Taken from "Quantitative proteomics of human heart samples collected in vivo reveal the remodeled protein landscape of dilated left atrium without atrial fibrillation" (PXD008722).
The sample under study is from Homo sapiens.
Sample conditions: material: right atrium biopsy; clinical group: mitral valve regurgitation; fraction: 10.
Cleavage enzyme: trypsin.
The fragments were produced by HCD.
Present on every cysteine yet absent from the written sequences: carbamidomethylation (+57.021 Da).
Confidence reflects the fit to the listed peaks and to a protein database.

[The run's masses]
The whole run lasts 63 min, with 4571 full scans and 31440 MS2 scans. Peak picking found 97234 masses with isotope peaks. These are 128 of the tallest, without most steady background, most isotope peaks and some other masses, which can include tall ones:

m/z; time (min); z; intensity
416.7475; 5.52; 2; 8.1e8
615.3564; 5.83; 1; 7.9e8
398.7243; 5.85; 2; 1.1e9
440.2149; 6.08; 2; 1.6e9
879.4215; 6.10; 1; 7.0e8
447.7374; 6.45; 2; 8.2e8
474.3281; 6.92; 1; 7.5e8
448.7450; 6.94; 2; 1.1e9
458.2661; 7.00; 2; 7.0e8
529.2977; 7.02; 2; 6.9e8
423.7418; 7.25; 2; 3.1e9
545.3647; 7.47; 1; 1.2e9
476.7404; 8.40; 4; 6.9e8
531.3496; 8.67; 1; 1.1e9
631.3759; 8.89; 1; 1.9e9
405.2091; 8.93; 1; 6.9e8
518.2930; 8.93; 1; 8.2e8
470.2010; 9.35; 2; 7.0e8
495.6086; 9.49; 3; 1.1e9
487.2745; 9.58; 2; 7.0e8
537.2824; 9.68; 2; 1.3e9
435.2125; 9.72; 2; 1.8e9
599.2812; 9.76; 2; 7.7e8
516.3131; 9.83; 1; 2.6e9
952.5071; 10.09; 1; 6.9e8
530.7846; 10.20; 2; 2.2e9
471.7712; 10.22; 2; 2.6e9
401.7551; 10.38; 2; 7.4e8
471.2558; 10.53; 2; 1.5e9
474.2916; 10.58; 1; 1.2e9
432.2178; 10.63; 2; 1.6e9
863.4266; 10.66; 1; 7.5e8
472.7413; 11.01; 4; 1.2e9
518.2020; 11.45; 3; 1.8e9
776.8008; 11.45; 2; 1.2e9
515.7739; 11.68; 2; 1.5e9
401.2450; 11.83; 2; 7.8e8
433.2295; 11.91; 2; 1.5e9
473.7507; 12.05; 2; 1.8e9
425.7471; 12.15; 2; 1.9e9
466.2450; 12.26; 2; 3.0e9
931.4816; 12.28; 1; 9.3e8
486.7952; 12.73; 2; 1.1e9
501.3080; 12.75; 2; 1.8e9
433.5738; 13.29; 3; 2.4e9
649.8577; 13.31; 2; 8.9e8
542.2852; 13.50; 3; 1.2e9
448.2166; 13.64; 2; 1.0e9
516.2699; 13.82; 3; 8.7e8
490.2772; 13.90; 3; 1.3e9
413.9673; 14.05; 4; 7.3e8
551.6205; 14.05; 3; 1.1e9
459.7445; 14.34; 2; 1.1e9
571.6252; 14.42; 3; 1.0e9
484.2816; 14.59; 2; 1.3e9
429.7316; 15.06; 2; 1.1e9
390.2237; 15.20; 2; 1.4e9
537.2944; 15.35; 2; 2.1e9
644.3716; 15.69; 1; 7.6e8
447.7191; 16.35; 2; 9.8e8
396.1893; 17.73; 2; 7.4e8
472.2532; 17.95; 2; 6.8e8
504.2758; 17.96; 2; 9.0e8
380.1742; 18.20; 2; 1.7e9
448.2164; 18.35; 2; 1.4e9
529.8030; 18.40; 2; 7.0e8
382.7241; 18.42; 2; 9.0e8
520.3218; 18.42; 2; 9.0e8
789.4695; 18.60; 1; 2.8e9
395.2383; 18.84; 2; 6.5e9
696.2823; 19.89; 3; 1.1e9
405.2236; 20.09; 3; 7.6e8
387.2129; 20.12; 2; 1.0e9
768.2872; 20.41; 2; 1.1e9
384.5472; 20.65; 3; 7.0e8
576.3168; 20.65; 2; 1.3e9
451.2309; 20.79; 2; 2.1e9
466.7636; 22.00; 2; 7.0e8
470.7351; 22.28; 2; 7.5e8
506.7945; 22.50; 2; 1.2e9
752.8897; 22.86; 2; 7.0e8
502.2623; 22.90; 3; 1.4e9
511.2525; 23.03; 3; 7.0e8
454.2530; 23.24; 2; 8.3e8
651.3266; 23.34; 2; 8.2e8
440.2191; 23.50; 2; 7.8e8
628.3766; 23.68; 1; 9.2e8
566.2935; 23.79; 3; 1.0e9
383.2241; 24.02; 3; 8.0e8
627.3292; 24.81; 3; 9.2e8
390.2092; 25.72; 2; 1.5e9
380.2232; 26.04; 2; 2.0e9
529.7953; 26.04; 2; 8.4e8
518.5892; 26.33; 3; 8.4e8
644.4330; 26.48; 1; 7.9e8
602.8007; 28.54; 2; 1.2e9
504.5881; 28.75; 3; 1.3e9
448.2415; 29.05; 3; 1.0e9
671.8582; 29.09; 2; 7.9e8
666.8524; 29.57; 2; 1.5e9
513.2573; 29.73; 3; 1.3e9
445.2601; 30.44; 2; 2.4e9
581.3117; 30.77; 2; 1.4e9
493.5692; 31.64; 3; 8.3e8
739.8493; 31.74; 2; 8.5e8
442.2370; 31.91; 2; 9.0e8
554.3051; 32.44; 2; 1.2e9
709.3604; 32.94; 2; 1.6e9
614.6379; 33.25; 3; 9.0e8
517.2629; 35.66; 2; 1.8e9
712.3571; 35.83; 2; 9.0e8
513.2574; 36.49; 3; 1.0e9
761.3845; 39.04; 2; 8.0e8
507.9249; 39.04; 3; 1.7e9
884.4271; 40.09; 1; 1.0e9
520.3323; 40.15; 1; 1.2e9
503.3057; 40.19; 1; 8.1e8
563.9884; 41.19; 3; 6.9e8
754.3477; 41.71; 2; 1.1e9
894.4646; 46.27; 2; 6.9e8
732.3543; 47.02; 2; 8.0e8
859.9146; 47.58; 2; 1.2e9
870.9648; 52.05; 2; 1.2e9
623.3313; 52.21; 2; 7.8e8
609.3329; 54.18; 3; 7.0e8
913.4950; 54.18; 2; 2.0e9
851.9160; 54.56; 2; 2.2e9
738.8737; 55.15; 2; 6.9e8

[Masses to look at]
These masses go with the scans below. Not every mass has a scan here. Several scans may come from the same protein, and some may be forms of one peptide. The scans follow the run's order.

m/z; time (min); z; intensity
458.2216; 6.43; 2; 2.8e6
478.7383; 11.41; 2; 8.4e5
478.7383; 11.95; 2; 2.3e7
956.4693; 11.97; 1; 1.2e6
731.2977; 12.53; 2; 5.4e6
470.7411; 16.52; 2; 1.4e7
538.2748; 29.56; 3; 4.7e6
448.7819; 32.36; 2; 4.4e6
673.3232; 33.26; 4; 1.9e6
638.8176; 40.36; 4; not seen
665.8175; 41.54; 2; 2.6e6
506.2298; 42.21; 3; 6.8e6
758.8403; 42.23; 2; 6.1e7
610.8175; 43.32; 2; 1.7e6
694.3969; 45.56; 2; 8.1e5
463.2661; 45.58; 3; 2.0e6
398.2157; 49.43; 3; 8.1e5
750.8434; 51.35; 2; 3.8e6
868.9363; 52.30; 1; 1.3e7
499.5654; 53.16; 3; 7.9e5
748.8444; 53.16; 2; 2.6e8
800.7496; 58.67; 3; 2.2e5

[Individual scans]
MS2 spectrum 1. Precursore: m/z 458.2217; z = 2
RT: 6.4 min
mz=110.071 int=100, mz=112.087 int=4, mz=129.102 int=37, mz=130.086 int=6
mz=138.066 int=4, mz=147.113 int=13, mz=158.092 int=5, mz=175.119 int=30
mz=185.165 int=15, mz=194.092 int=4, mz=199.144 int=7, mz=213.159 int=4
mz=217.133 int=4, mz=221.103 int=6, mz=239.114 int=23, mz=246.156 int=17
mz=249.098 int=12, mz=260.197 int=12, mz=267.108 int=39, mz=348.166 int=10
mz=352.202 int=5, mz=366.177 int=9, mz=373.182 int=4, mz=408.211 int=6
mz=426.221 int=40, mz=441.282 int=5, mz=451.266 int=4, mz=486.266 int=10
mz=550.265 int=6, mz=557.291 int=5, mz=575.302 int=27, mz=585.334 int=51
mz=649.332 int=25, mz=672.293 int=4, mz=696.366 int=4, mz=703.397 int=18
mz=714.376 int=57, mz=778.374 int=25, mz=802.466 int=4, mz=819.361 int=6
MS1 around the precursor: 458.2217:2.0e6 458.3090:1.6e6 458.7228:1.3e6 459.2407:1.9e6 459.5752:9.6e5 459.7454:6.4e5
Assignments: 175.119 [y1 +R]; 550.265 [y4 +IM[+15.9949]D]; 649.332 [y5 +V]; 778.374 [y6 +E]; 267.108 [b2 +HE]; 366.177 [b3 +V]; 158.092 [y1-NH3]; 373.182 [y3-CH4SO]; 486.266 [y4-CH4SO]; 585.334 [y5-CH4SO]; 714.376 [y6-CH4SO]; 249.098 [b2-H2O]; 348.166 [b3-H2O]; 239.114 [a2]; 426.221 [parent-CH4SO²⁺]; 185.165 [internal VI-CO]; 213.159 [internal VI]; 110.071 [Imm-H]; 112.087 [Imm-R-NH3]
Putative IDs: {"HEVIM[+15.9949]DR": "99%"}
Source protein: E3 ubiquitin-protein ligase TRIM63 (TRIM63, Q969Q1)

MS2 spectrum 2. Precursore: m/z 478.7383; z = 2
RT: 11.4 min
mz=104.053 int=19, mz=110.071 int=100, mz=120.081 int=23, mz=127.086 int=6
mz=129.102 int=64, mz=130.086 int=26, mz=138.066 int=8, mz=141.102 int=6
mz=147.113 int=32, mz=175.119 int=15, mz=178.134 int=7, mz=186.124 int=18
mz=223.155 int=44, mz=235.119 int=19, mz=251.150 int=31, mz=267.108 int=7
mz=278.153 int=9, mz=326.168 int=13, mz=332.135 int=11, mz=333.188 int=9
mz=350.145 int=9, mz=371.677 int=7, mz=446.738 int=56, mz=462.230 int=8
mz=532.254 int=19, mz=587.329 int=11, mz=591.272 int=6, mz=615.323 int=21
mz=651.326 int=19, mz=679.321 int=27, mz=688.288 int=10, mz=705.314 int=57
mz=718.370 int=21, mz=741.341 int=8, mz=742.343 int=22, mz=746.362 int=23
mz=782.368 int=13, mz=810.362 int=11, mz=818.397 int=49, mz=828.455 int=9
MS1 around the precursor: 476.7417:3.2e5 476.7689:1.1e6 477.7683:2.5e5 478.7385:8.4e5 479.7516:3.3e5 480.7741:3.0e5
Assignments: 147.113 [y1 +K]; 278.153 [y2 +M]; 532.254 [b4]; 679.321 [b5 +F]; 810.362 [b6 +M]; 129.102 [y1-H2O]; 130.086 [y1-NH3]; 615.323 [b5-CH4SO]; 746.362 [b6-CH4SO]; 651.326 [a5]; 782.368 [a6]; 446.738 [parent-CH4SO²⁺]; 104.053 [Imm-M]; 120.081 [Imm-F]
Putative IDs: {"VREM[+15.9949]FMK": "98%"}
Source protein: NADH dehydrogenase [ubiquinone] 1 alpha subcomplex subunit 6 (NDUFA6, P56556)

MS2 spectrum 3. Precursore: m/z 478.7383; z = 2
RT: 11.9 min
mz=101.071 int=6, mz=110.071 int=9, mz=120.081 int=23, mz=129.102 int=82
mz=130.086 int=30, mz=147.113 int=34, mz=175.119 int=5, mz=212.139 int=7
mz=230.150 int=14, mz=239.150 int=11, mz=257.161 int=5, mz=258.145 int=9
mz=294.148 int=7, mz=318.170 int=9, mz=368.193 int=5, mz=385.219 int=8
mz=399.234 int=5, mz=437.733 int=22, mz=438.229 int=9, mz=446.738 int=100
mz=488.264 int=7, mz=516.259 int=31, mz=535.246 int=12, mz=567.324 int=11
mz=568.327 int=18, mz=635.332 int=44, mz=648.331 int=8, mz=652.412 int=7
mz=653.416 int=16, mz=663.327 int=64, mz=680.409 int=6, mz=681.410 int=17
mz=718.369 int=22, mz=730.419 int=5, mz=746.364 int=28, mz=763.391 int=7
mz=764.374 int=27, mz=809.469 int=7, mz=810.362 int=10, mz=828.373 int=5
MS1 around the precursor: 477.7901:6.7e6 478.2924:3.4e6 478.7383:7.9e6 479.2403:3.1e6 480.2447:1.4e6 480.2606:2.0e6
Assignments: 147.113 [y1 +K]; 294.148 [y2 +M[+15.9949]]; 385.219 [b3 +VRE]; 516.259 [b4 +M]; 663.327 [b5 +F]; 810.362 [b6 +M[+15.9949]]; 129.102 [y1-H2O]; 130.086 [y1-NH3]; 230.150 [y2-CH4SO]; 239.150 [b2-NH3]; 368.193 [b3-NH3]; 746.364 [b6-CH4SO]; 488.264 [a4]; 635.332 [a5]; 446.738 [parent-CH4SO²⁺]; 120.081 [Imm-F]
Putative IDs: {"VREMFM[+15.9949]K": "99%"}
Source protein: NADH dehydrogenase [ubiquinone] 1 alpha subcomplex subunit 6 (NDUFA6, P56556)

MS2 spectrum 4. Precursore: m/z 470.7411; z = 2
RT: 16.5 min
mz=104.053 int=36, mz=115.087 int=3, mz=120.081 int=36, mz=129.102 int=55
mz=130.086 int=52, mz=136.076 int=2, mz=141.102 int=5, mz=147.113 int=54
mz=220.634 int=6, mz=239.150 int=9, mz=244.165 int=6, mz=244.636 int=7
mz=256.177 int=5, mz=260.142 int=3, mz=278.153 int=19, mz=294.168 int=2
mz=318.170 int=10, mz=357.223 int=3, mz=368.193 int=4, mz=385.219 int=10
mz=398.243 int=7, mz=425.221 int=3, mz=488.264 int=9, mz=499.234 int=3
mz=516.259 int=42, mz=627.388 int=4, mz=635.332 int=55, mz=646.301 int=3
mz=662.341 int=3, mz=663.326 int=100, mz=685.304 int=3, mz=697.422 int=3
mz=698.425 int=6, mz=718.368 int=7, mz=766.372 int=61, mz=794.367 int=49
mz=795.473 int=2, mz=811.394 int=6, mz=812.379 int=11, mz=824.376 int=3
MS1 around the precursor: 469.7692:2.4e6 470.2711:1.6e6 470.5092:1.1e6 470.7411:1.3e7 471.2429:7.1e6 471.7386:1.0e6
Relative to scan 2, the neutral mass is about 15.99 Da lighter. Shared peaks include that scan's y1 and y2. Shifted by that mass: scan 2's b4 to 516.259, b5 to 663.326, b6 to 794.367.
Assignments: 147.113 [y1 +K]; 278.153 [y2 +M]; 425.221 [y3 +F]; 685.304 [y5 +EM]; 256.177 [b2 +VR]; 385.219 [b3 +E]; 516.259 [b4 +M]; 663.326 [b5 +F]; 794.367 [b6 +M]; 129.102 [y1-H2O]; 130.086 [y1-NH3]; 260.142 [y2-H2O]; 824.376 [y6-NH3]; 239.150 [b2-NH3]; 368.193 [b3-NH3]; 499.234 [b4-NH3]; 646.301 [b5-NH3]; 357.223 [a3]; 488.264 [a4]; 635.332 [a5]; 766.372 [a6]; 104.053 [Imm-M]; 120.081 [Imm-F]
Putative IDs: {"VREMFMK": "99%"}
Source protein: NADH dehydrogenase [ubiquinone] 1 alpha subcomplex subunit 6 (NDUFA6, P56556)

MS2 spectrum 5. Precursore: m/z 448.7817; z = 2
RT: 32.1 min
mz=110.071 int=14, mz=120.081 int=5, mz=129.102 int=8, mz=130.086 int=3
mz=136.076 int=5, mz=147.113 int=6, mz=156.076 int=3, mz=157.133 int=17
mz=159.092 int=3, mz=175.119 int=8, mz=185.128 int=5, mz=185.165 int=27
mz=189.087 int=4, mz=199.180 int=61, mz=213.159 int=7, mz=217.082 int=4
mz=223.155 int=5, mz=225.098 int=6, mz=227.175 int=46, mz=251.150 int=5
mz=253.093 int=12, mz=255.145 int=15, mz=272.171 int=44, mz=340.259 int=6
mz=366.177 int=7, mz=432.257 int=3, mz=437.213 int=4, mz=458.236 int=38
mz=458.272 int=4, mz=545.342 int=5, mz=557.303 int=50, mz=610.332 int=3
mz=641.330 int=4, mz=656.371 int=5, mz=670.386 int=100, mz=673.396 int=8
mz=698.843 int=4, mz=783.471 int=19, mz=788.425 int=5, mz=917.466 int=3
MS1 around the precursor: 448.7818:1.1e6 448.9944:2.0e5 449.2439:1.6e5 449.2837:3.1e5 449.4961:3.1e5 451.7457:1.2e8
Assignments: 175.119 [y1 +R]; 272.171 [y2 +P]; 458.236 [y4 +GE]; 557.303 [y5 +V]; 670.386 [y6 +L]; 783.471 [y7 +L]; 227.175 [b2 +IL]; 340.259 [b3 +L]; 255.145 [y2-NH3]; 199.180 [a2]; 185.165 [internal LV-CO]; 213.159 [internal LV]
Putative IDs: {"ILLVGEPR": "99%"}
Source protein: Mitochondrial Rho GTPase 1 (RHOT1, Q8IXI2)

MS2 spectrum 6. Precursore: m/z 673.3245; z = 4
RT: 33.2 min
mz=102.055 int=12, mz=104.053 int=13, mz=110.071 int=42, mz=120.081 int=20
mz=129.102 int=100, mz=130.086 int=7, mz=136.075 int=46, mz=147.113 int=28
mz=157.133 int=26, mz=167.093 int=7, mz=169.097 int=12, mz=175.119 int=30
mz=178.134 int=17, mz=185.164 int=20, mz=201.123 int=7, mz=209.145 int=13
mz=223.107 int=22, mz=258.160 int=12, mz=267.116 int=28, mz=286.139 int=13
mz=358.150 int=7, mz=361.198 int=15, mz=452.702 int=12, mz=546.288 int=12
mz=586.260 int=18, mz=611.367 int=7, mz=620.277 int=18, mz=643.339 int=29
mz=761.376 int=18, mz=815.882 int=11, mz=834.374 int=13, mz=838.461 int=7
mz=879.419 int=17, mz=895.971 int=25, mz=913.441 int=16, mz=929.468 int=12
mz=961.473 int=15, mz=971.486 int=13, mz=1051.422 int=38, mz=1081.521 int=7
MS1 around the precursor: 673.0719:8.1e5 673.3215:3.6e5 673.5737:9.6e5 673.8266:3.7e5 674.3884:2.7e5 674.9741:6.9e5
Assignments: none
Putative IDs: unidentified

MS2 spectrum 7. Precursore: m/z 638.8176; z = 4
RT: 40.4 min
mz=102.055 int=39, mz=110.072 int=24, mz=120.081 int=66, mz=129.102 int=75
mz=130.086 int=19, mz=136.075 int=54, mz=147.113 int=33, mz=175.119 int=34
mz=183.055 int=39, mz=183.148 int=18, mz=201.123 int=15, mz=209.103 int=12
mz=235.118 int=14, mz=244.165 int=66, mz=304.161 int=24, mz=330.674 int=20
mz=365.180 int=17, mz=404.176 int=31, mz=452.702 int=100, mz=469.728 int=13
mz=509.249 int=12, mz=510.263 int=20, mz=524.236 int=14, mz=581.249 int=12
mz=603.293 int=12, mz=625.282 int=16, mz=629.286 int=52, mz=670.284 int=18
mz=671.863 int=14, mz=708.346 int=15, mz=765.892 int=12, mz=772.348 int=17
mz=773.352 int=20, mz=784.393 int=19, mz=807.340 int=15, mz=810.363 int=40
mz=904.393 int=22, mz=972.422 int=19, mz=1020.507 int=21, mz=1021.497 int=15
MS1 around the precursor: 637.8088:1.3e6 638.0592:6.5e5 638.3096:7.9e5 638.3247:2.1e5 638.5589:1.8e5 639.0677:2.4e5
Assignments: 147.113 [y1 +K]; 524.236 [y4 +TM[+15.9949]E]; 625.282 [y5 +T]; 972.422 [b9]; 129.102 [y1-H2O]; 130.086 [y1-NH3]; 807.340 [b8-H2O]; 102.055 [a1]; 120.081 [Imm-F]
Putative IDs: {"EGGPLPNCFTTPLRQAWTTM[+15.9949]EK as its M+2 isotope": "55%"}
Source protein: A-kinase anchor protein 10, mitochondrial (AKAP10, O43572), if the peptide is right

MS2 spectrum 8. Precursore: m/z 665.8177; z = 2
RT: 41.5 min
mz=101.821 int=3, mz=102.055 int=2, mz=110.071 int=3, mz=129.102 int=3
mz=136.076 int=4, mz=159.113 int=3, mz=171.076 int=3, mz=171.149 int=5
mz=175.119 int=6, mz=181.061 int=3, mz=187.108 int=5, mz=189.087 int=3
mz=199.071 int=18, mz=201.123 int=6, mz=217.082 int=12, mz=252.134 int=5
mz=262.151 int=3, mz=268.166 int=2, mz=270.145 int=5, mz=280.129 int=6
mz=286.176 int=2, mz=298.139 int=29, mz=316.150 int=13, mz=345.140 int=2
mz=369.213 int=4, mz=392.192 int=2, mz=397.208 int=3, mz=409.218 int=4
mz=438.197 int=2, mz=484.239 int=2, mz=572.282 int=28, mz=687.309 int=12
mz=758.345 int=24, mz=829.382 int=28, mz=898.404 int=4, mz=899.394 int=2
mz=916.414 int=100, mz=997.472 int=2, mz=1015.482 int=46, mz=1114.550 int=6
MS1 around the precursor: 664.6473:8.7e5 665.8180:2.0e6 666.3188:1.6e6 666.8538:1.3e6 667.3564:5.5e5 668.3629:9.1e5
Assignments: 175.119 [y1 +R]; 262.151 [y2 +S]; 409.218 [y3 +F]; 572.282 [y4 +Y]; 687.309 [y5 +D]; 758.345 [y6 +A]; 829.382 [y7 +A]; 916.414 [y8 +S]; 1015.482 [y9 +V]; 1114.550 [y10 +V]; 217.082 [b2 +ES]; 316.150 [b3 +V]; 392.192 [y3-NH3]; 898.404 [y8-H2O]; 899.394 [y8-NH3]; 997.472 [y9-H2O]; 199.071 [b2-H2O]; 298.139 [b3-H2O]; 397.208 [b4-H2O]; 484.239 [b5-H2O]; 102.055 [a1]; 189.087 [a2]; 159.113 [internal SV-CO]; 187.108 [internal SV]; 268.166 [internal SVV-H2O]; 286.176 [internal SVV]; 345.140 [internal SAAD]; 136.076 [Imm-Y]
Putative IDs: {"ESVVSAADYFSR": "99%"}
Source protein: Leucine-rich repeat flightless-interacting protein 2 (LRRFIP2, Q9Y608)

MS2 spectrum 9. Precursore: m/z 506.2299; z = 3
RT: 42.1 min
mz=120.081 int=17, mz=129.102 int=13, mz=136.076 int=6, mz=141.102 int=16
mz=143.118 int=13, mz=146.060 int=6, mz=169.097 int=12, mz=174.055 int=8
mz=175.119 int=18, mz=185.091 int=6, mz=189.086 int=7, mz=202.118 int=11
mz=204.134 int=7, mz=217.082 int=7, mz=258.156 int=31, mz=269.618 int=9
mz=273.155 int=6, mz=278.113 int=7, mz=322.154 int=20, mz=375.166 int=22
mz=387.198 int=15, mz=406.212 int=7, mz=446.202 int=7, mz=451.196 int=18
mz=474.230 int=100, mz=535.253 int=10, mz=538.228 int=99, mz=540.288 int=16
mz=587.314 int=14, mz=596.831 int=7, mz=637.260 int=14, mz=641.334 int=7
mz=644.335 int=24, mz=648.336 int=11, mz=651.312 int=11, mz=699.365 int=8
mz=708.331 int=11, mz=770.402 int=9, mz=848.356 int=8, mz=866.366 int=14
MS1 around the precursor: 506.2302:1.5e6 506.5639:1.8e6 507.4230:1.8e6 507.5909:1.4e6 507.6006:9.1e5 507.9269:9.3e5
Assignments: 175.119 [y1 +R]; 322.154 [y2 +M[+15.9949]]; 451.196 [y3 +E]; 538.228 [y4 +S]; 269.618 [y4²⁺]; 651.312 [y5 +L]; 708.331 [y6 +G]; 169.097 [b2 +AP]; 446.202 [b4 +SW[+3.9949]]; 866.366 [b8]; 258.156 [y2-CH4SO]; 387.198 [y3-CH4SO]; 474.230 [y4-CH4SO]; 587.314 [y5-CH4SO]; 644.335 [y6-CH4SO]; 848.356 [b8-H2O]; 141.102 [a2]; 185.091 [internal PS]; 189.086 [internal DT-CO]; 217.082 [internal DT]; 278.113 [internal SW[+3.9949]]; 375.166 [internal PSW[+3.9949]]; 637.260 [internal PSW[+3.9949]FD]; 120.081 [Imm-F]
Putative IDs: {"APSW[+3.9949]FDTGLSEM[+15.9949]R": "85%"}
Source protein: Alpha-crystallin B chain (CRYAB, P02511)

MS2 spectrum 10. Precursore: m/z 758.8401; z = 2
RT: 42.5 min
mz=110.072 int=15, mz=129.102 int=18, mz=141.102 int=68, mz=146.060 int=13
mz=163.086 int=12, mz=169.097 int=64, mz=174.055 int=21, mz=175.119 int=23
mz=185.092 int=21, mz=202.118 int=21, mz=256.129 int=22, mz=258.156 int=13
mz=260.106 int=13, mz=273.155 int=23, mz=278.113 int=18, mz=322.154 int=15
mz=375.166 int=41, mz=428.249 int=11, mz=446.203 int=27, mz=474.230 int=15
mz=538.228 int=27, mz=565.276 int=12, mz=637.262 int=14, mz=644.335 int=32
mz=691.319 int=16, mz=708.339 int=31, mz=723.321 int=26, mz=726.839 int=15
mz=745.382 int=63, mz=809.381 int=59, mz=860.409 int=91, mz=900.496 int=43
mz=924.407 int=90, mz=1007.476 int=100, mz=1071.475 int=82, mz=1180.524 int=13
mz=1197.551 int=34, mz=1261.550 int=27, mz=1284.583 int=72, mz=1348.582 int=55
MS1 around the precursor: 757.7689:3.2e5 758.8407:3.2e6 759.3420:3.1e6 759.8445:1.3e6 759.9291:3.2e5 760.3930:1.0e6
Same neutral mass as scan 9, in a different charge state and at about the same time. Recurring here: that scan's b2, b4, y1, y2, y4 and y6.
Assignments: 175.119 [y1 +R]; 322.154 [y2 +M[+15.9949]]; 538.228 [y4 +SE]; 708.339 [y6 +GL]; 809.381 [y7 +T]; 924.407 [y8 +D]; 1071.475 [y9 +F]; 1261.550 [y10 +W[+3.9949]]; 1348.582 [y11 +S]; 723.321 [y12²⁺ +P]; 169.097 [b2 +AP]; 256.129 [b3 +S]; 446.203 [b4 +W[+3.9949]]; 258.156 [y2-CH4SO]; 474.230 [y4-CH4SO]; 644.335 [y6-CH4SO]; 745.382 [y7-CH4SO]; 860.409 [y8-CH4SO]; 1007.476 [y9-CH4SO]; 1197.551 [y10-CH4SO]; 1284.583 [y11-CH4SO]; 691.319 [y12-CH4SO²⁺]; 141.102 [a2]; 726.839 [parent-CH4SO²⁺]; 185.092 [internal PS]; 278.113 [internal SW[+3.9949]]; 375.166 [internal PSW[+3.9949]]; 637.262 [internal PSW[+3.9949]FD]
Putative IDs: {"APSW[+3.9949]FDTGLSEM[+15.9949]R": "90%"}
Source protein: Alpha-crystallin B chain (CRYAB, P02511)

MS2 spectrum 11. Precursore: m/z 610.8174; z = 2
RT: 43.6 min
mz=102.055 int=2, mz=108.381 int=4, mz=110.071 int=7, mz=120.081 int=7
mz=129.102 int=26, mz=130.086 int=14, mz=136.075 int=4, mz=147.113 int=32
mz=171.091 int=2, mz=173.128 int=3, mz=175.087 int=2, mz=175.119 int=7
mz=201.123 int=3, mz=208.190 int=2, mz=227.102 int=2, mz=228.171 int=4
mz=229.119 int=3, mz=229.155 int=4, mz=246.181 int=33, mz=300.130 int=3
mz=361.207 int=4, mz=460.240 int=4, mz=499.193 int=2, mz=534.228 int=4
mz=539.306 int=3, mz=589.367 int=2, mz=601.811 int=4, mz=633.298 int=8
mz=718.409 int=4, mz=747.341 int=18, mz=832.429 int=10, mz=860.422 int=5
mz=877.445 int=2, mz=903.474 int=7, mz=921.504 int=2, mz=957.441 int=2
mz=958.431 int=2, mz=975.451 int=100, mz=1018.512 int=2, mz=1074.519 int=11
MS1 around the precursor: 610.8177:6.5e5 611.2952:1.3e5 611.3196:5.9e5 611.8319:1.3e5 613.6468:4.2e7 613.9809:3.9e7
Assignments: 147.113 [y1 +K]; 246.181 [y2 +V]; 361.207 [y3 +D]; 921.504 [y8]; 539.306 [y9²⁺ +R]; 300.130 [b2 +[+27.9949]-DR]; 534.228 [b4 +FS]; 633.298 [b5 +V]; 747.341 [b6 +N]; 860.422 [b7 +L]; 975.451 [b8 +D]; 1074.519 [b9 +V]; 129.102 [y1-H2O]; 130.086 [y1-NH3]; 228.171 [y2-H2O]; 229.155 [y2-NH3]; 957.441 [b8-H2O]; 958.431 [b8-NH3]; 832.429 [a7]; 601.811 [parent-H2O²⁺]; 201.123 [internal LD-CO]; 229.119 [internal LD]; 120.081 [Imm-F]
Putative IDs: {"[+27.9949]-DRFSVNLDVK": "85%"}
Source protein: Alpha-crystallin B chain (CRYAB, P02511)

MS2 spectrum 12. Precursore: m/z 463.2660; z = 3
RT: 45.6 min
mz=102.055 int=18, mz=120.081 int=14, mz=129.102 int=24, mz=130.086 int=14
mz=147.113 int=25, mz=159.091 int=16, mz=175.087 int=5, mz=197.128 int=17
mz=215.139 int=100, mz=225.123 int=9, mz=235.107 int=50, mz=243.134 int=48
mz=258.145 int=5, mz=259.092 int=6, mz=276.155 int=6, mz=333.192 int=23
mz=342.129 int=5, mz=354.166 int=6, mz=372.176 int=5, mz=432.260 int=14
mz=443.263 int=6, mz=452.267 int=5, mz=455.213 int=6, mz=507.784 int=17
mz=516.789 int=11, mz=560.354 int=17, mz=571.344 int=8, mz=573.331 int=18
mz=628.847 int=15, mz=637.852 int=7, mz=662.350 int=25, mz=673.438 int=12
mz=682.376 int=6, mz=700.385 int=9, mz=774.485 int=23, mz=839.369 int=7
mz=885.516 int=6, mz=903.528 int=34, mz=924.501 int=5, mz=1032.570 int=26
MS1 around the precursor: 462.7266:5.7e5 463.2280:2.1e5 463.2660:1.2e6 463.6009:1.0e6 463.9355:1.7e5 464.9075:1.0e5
Assignments: 147.113 [y1 +K]; 333.192 [y2 +W]; 432.260 [y3 +V]; 560.354 [y4 +K]; 673.438 [y5 +I]; 774.485 [y6 +T]; 903.528 [y7 +E]; 452.267 [y7²⁺]; 1032.570 [y8 +E]; 516.789 [y8²⁺]; 573.331 [y9²⁺ +L]; 637.852 [y10²⁺ +E]; 243.134 [b2 +IE]; 129.102 [y1-H2O]; 130.086 [y1-NH3]; 885.516 [y7-H2O]; 443.263 [y7-H2O²⁺]; 507.784 [y8-H2O²⁺]; 628.847 [y10-H2O²⁺]; 225.123 [b2-H2O]; 215.139 [a2]; 259.092 [internal EE]; 354.166 [internal ELE-H2O]; 372.176 [internal ELE]; 102.055 [Imm-E]; 159.091 [Imm-W]
Putative IDs: {"IELEETIKVWK": "99%"}
Source protein: NADH dehydrogenase [ubiquinone] 1 alpha subcomplex subunit 6 (NDUFA6, P56556)

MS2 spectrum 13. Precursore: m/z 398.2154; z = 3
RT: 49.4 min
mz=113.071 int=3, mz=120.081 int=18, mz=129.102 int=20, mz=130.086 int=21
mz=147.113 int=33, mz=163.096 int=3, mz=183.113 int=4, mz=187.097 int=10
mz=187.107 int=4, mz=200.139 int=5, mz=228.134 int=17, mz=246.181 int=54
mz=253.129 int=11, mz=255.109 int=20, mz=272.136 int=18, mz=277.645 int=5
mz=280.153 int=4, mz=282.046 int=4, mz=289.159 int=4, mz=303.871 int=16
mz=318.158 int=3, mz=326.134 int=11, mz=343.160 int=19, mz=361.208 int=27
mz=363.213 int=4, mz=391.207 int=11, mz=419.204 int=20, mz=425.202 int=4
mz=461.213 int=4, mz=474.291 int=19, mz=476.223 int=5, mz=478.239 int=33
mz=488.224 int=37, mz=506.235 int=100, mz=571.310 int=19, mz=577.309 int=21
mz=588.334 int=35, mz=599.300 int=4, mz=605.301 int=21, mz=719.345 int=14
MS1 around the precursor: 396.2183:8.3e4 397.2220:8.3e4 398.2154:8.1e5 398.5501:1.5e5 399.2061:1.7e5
Compared with scan 11, the neutral mass is about 28.00 Da lighter. Recurring here: that scan's y1, y2 and y3. Moved by the same mass: scan 11's b2 to 272.136, b4 to 506.235, b5 to 605.301, b6 to 719.345.
Assignments: 147.113 [y1 +K]; 246.181 [y2 +V]; 361.208 [y3 +D]; 474.291 [y4 +L]; 588.334 [y5 +N]; 272.136 [b2 +DR]; 419.204 [b3 +F]; 506.235 [b4 +S]; 605.301 [b5 +V]; 719.345 [b6 +N]; 129.102 [y1-H2O]; 130.086 [y1-NH3]; 571.310 [y5-NH3]; 255.109 [b2-NH3]; 488.224 [b4-H2O]; 391.207 [a3]; 478.239 [a4]; 577.309 [a5]; 187.107 [internal SV]; 200.139 [internal NL-CO]; 228.134 [internal NL]; 343.160 [internal NLD]; 120.081 [Imm-F]
Putative IDs: {"DRFSVNLDVK": "99%"}
Source protein: Alpha-crystallin B chain (CRYAB, P02511)

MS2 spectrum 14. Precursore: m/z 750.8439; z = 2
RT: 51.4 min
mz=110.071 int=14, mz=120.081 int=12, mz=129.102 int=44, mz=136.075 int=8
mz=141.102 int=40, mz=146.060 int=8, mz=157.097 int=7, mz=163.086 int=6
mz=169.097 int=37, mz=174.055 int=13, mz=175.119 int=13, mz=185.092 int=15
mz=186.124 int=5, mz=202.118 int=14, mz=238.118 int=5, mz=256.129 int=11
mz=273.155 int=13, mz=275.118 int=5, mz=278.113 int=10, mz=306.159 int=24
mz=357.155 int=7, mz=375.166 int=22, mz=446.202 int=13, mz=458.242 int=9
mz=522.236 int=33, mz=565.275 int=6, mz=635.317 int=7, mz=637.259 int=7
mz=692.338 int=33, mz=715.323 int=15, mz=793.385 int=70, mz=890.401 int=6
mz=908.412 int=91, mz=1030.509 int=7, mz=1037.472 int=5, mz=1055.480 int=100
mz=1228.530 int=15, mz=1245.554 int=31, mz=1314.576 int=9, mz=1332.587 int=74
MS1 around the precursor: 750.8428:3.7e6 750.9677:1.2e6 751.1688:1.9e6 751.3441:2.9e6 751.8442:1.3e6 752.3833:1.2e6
Relative to scan 10, the neutral mass is about 15.99 Da lighter. Recurring here: scan 10's b2, b3, b4 and y1. Moved by the same mass: that scan's y2 to 306.159, y4 to 522.236, y6 to 692.338, y7 to 793.385, y8 to 908.412.
Assignments: 175.119 [y1 +R]; 306.159 [y2 +M]; 522.236 [y4 +SE]; 635.317 [y5 +L]; 692.338 [y6 +G]; 793.385 [y7 +T]; 908.412 [y8 +D]; 1055.480 [y9 +F]; 1245.554 [y10 +W[+3.9949]]; 1332.587 [y11 +S]; 715.323 [y12²⁺ +P]; 169.097 [b2 +AP]; 256.129 [b3 +S]; 446.202 [b4 +W[+3.9949]]; 890.401 [y8-H2O]; 1037.472 [y9-H2O]; 1228.530 [y10-NH3]; 1314.576 [y11-H2O]; 238.118 [b3-H2O]; 141.102 [a2]; 157.097 [internal PS-CO]; 185.092 [internal PS]; 278.113 [internal SW[+3.9949]]; 357.155 [internal PSW[+3.9949]-H2O]; 375.166 [internal PSW[+3.9949]]; 637.259 [internal PSW[+3.9949]FD]; 120.081 [Imm-F]
Putative IDs: {"APSW[+3.9949]FDTGLSEMR": "90%"}
Source protein: Alpha-crystallin B chain (CRYAB, P02511)

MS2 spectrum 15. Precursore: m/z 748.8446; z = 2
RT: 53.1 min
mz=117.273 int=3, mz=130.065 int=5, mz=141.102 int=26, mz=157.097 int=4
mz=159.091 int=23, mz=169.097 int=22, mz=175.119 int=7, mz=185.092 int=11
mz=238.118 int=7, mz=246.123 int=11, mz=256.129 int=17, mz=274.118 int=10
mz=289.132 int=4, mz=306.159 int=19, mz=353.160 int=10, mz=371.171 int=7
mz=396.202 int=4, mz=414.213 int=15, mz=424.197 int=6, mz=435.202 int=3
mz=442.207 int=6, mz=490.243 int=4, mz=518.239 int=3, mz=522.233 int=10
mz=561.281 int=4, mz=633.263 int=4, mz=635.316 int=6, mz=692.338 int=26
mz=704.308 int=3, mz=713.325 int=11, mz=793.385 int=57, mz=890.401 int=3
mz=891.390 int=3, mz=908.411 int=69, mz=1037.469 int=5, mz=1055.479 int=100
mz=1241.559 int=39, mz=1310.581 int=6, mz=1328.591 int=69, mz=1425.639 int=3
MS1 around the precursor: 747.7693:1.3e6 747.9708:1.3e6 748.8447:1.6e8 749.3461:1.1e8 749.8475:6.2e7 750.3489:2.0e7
Against scan 14, this peptide measures about 4.00 Da lighter. Shared peaks include scan 14's y1, y2, y4, y5, y6, y7, y8 and y9. Moved by the same mass, divided by the ion's charge: scan 14's b4 to 442.207, y10 to 1241.559, y11 to 1328.591, y12²⁺ to 713.325.
Assignments: 175.119 [y1 +R]; 306.159 [y2 +M]; 435.202 [y3 +E]; 522.233 [y4 +S]; 635.316 [y5 +L]; 692.338 [y6 +G]; 793.385 [y7 +T]; 908.411 [y8 +D]; 1055.479 [y9 +F]; 1241.559 [y10 +W]; 1328.591 [y11 +S]; 1425.639 [y12 +P]; 713.325 [y12²⁺]; 169.097 [b2 +AP]; 256.129 [b3 +S]; 442.207 [b4 +W]; 704.308 [b6 +FD]; 289.132 [y2-NH3]; 890.401 [y8-H2O]; 891.390 [y8-NH3]; 1037.469 [y9-H2O]; 1310.581 [y11-H2O]; 238.118 [b3-H2O]; 424.197 [b4-H2O]; 141.102 [a2]; 414.213 [a4]; 157.097 [internal PS-CO]; 185.092 [internal PS]; 246.123 [internal SW-CO]; 274.118 [internal SW]; 353.160 [internal PSW-H2O]; 371.171 [internal PSW]; 518.239 [internal PSWF]; 633.263 [internal PSWFD]; 159.091 [Imm-W]
Putative IDs: {"APSWFDTGLSEMR": "99%"}
Source protein: Alpha-crystallin B chain (CRYAB, P02511)

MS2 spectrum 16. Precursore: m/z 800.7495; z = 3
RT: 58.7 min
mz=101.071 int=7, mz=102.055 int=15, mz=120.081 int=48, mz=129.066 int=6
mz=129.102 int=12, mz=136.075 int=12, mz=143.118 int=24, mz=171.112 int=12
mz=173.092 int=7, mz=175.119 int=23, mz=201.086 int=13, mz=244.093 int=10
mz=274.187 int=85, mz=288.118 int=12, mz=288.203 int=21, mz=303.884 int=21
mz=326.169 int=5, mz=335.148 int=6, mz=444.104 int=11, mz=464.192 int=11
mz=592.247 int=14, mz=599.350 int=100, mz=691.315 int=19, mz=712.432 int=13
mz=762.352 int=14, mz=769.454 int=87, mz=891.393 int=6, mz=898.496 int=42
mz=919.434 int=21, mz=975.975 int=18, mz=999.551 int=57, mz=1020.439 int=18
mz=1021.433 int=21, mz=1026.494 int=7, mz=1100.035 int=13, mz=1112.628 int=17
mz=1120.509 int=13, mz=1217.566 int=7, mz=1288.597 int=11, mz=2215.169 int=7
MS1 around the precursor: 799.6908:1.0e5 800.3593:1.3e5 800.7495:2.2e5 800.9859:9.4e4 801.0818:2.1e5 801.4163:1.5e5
Assignments: 175.119 [y1 +R]; 274.187 [y2 +V]; 599.350 [y5 +PLD]; 712.432 [y6 +L]; 769.454 [y7 +G]; 898.496 [y8 +E]; 999.551 [y9 +T]; 1112.628 [y10 +L]; 171.112 [b2 +GL]; 1217.566 [b11]; 1288.597 [b12 +A]; 143.118 [a2]; 244.093 [internal NE]; 288.118 [internal TEG]; 326.169 [internal PLD]; 102.055 [Imm-E]; 120.081 [Imm-F]
Putative IDs: {"GLNEDELLDFAALTEGLPLDVR": "90%"}
Source protein: Molybdenum cofactor biosynthesis protein 1 (MOCS1, Q9NZB8)
Probable second peptide in the scan: M[+15.9949]ESDLTQLQSEVEEAVQECR, charge 3, m/z 799.69; its peaks: 335.148 [y2]; 464.192 [y3]; 592.247 [y4]; 691.315 [y5]; 762.352 [y6]; 891.393 [y7]; 1020.439 [y8]

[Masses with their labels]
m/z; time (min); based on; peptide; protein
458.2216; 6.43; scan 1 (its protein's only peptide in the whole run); HEVIM[+15.9949]DR; TRIM63 (rests on one peptide)
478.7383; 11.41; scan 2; VREM[+15.9949]FMK; NDUFA6
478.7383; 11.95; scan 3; VREMFM[+15.9949]K; NDUFA6
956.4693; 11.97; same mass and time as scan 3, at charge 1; VREMFM[+15.9949]K; NDUFA6
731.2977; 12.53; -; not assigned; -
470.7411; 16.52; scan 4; VREMFMK; NDUFA6
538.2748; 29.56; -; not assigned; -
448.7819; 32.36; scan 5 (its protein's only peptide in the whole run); ILLVGEPR; RHOT1 (rests on one peptide)
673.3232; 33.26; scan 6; not assigned; -
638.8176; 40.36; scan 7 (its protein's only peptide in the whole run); EGGPLPNCFTTPLRQAWTTM[+15.9949]EK as its M+2 isotope (uncertain); AKAP10, if the peptide is right (rests on one peptide)
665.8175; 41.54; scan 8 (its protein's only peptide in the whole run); ESVVSAADYFSR; LRRFIP2 (rests on one peptide)
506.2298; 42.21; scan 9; APSW[+3.9949]FDTGLSEM[+15.9949]R; CRYAB
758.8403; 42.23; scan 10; APSW[+3.9949]FDTGLSEM[+15.9949]R; CRYAB
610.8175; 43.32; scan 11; [+27.9949]-DRFSVNLDVK; CRYAB
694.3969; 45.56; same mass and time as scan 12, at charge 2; IELEETIKVWK; NDUFA6
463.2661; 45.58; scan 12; IELEETIKVWK; NDUFA6
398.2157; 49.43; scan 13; DRFSVNLDVK; CRYAB
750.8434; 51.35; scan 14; APSW[+3.9949]FDTGLSEMR; CRYAB
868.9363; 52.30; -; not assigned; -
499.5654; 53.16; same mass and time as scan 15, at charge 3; APSWFDTGLSEMR; CRYAB
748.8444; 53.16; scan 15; APSWFDTGLSEMR; CRYAB
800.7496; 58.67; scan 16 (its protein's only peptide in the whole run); GLNEDELLDFAALTEGLPLDVR; MOCS1 (rests on one peptide)

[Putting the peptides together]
- Scans 2, 3, 4 and 12: 2 peptides of NADH dehydrogenase [ubiquinone] 1 alpha subcomplex subunit 6 (NDUFA6, P56556). These scans cover residues 63-69 and 88-98 of its 128 residues.
- Scans 9, 10, 11, 13, 14 and 15: 2 peptides of Alpha-crystallin B chain (CRYAB, P02511). These scans cover residues 57-69 and 73-82 of its 175 residues.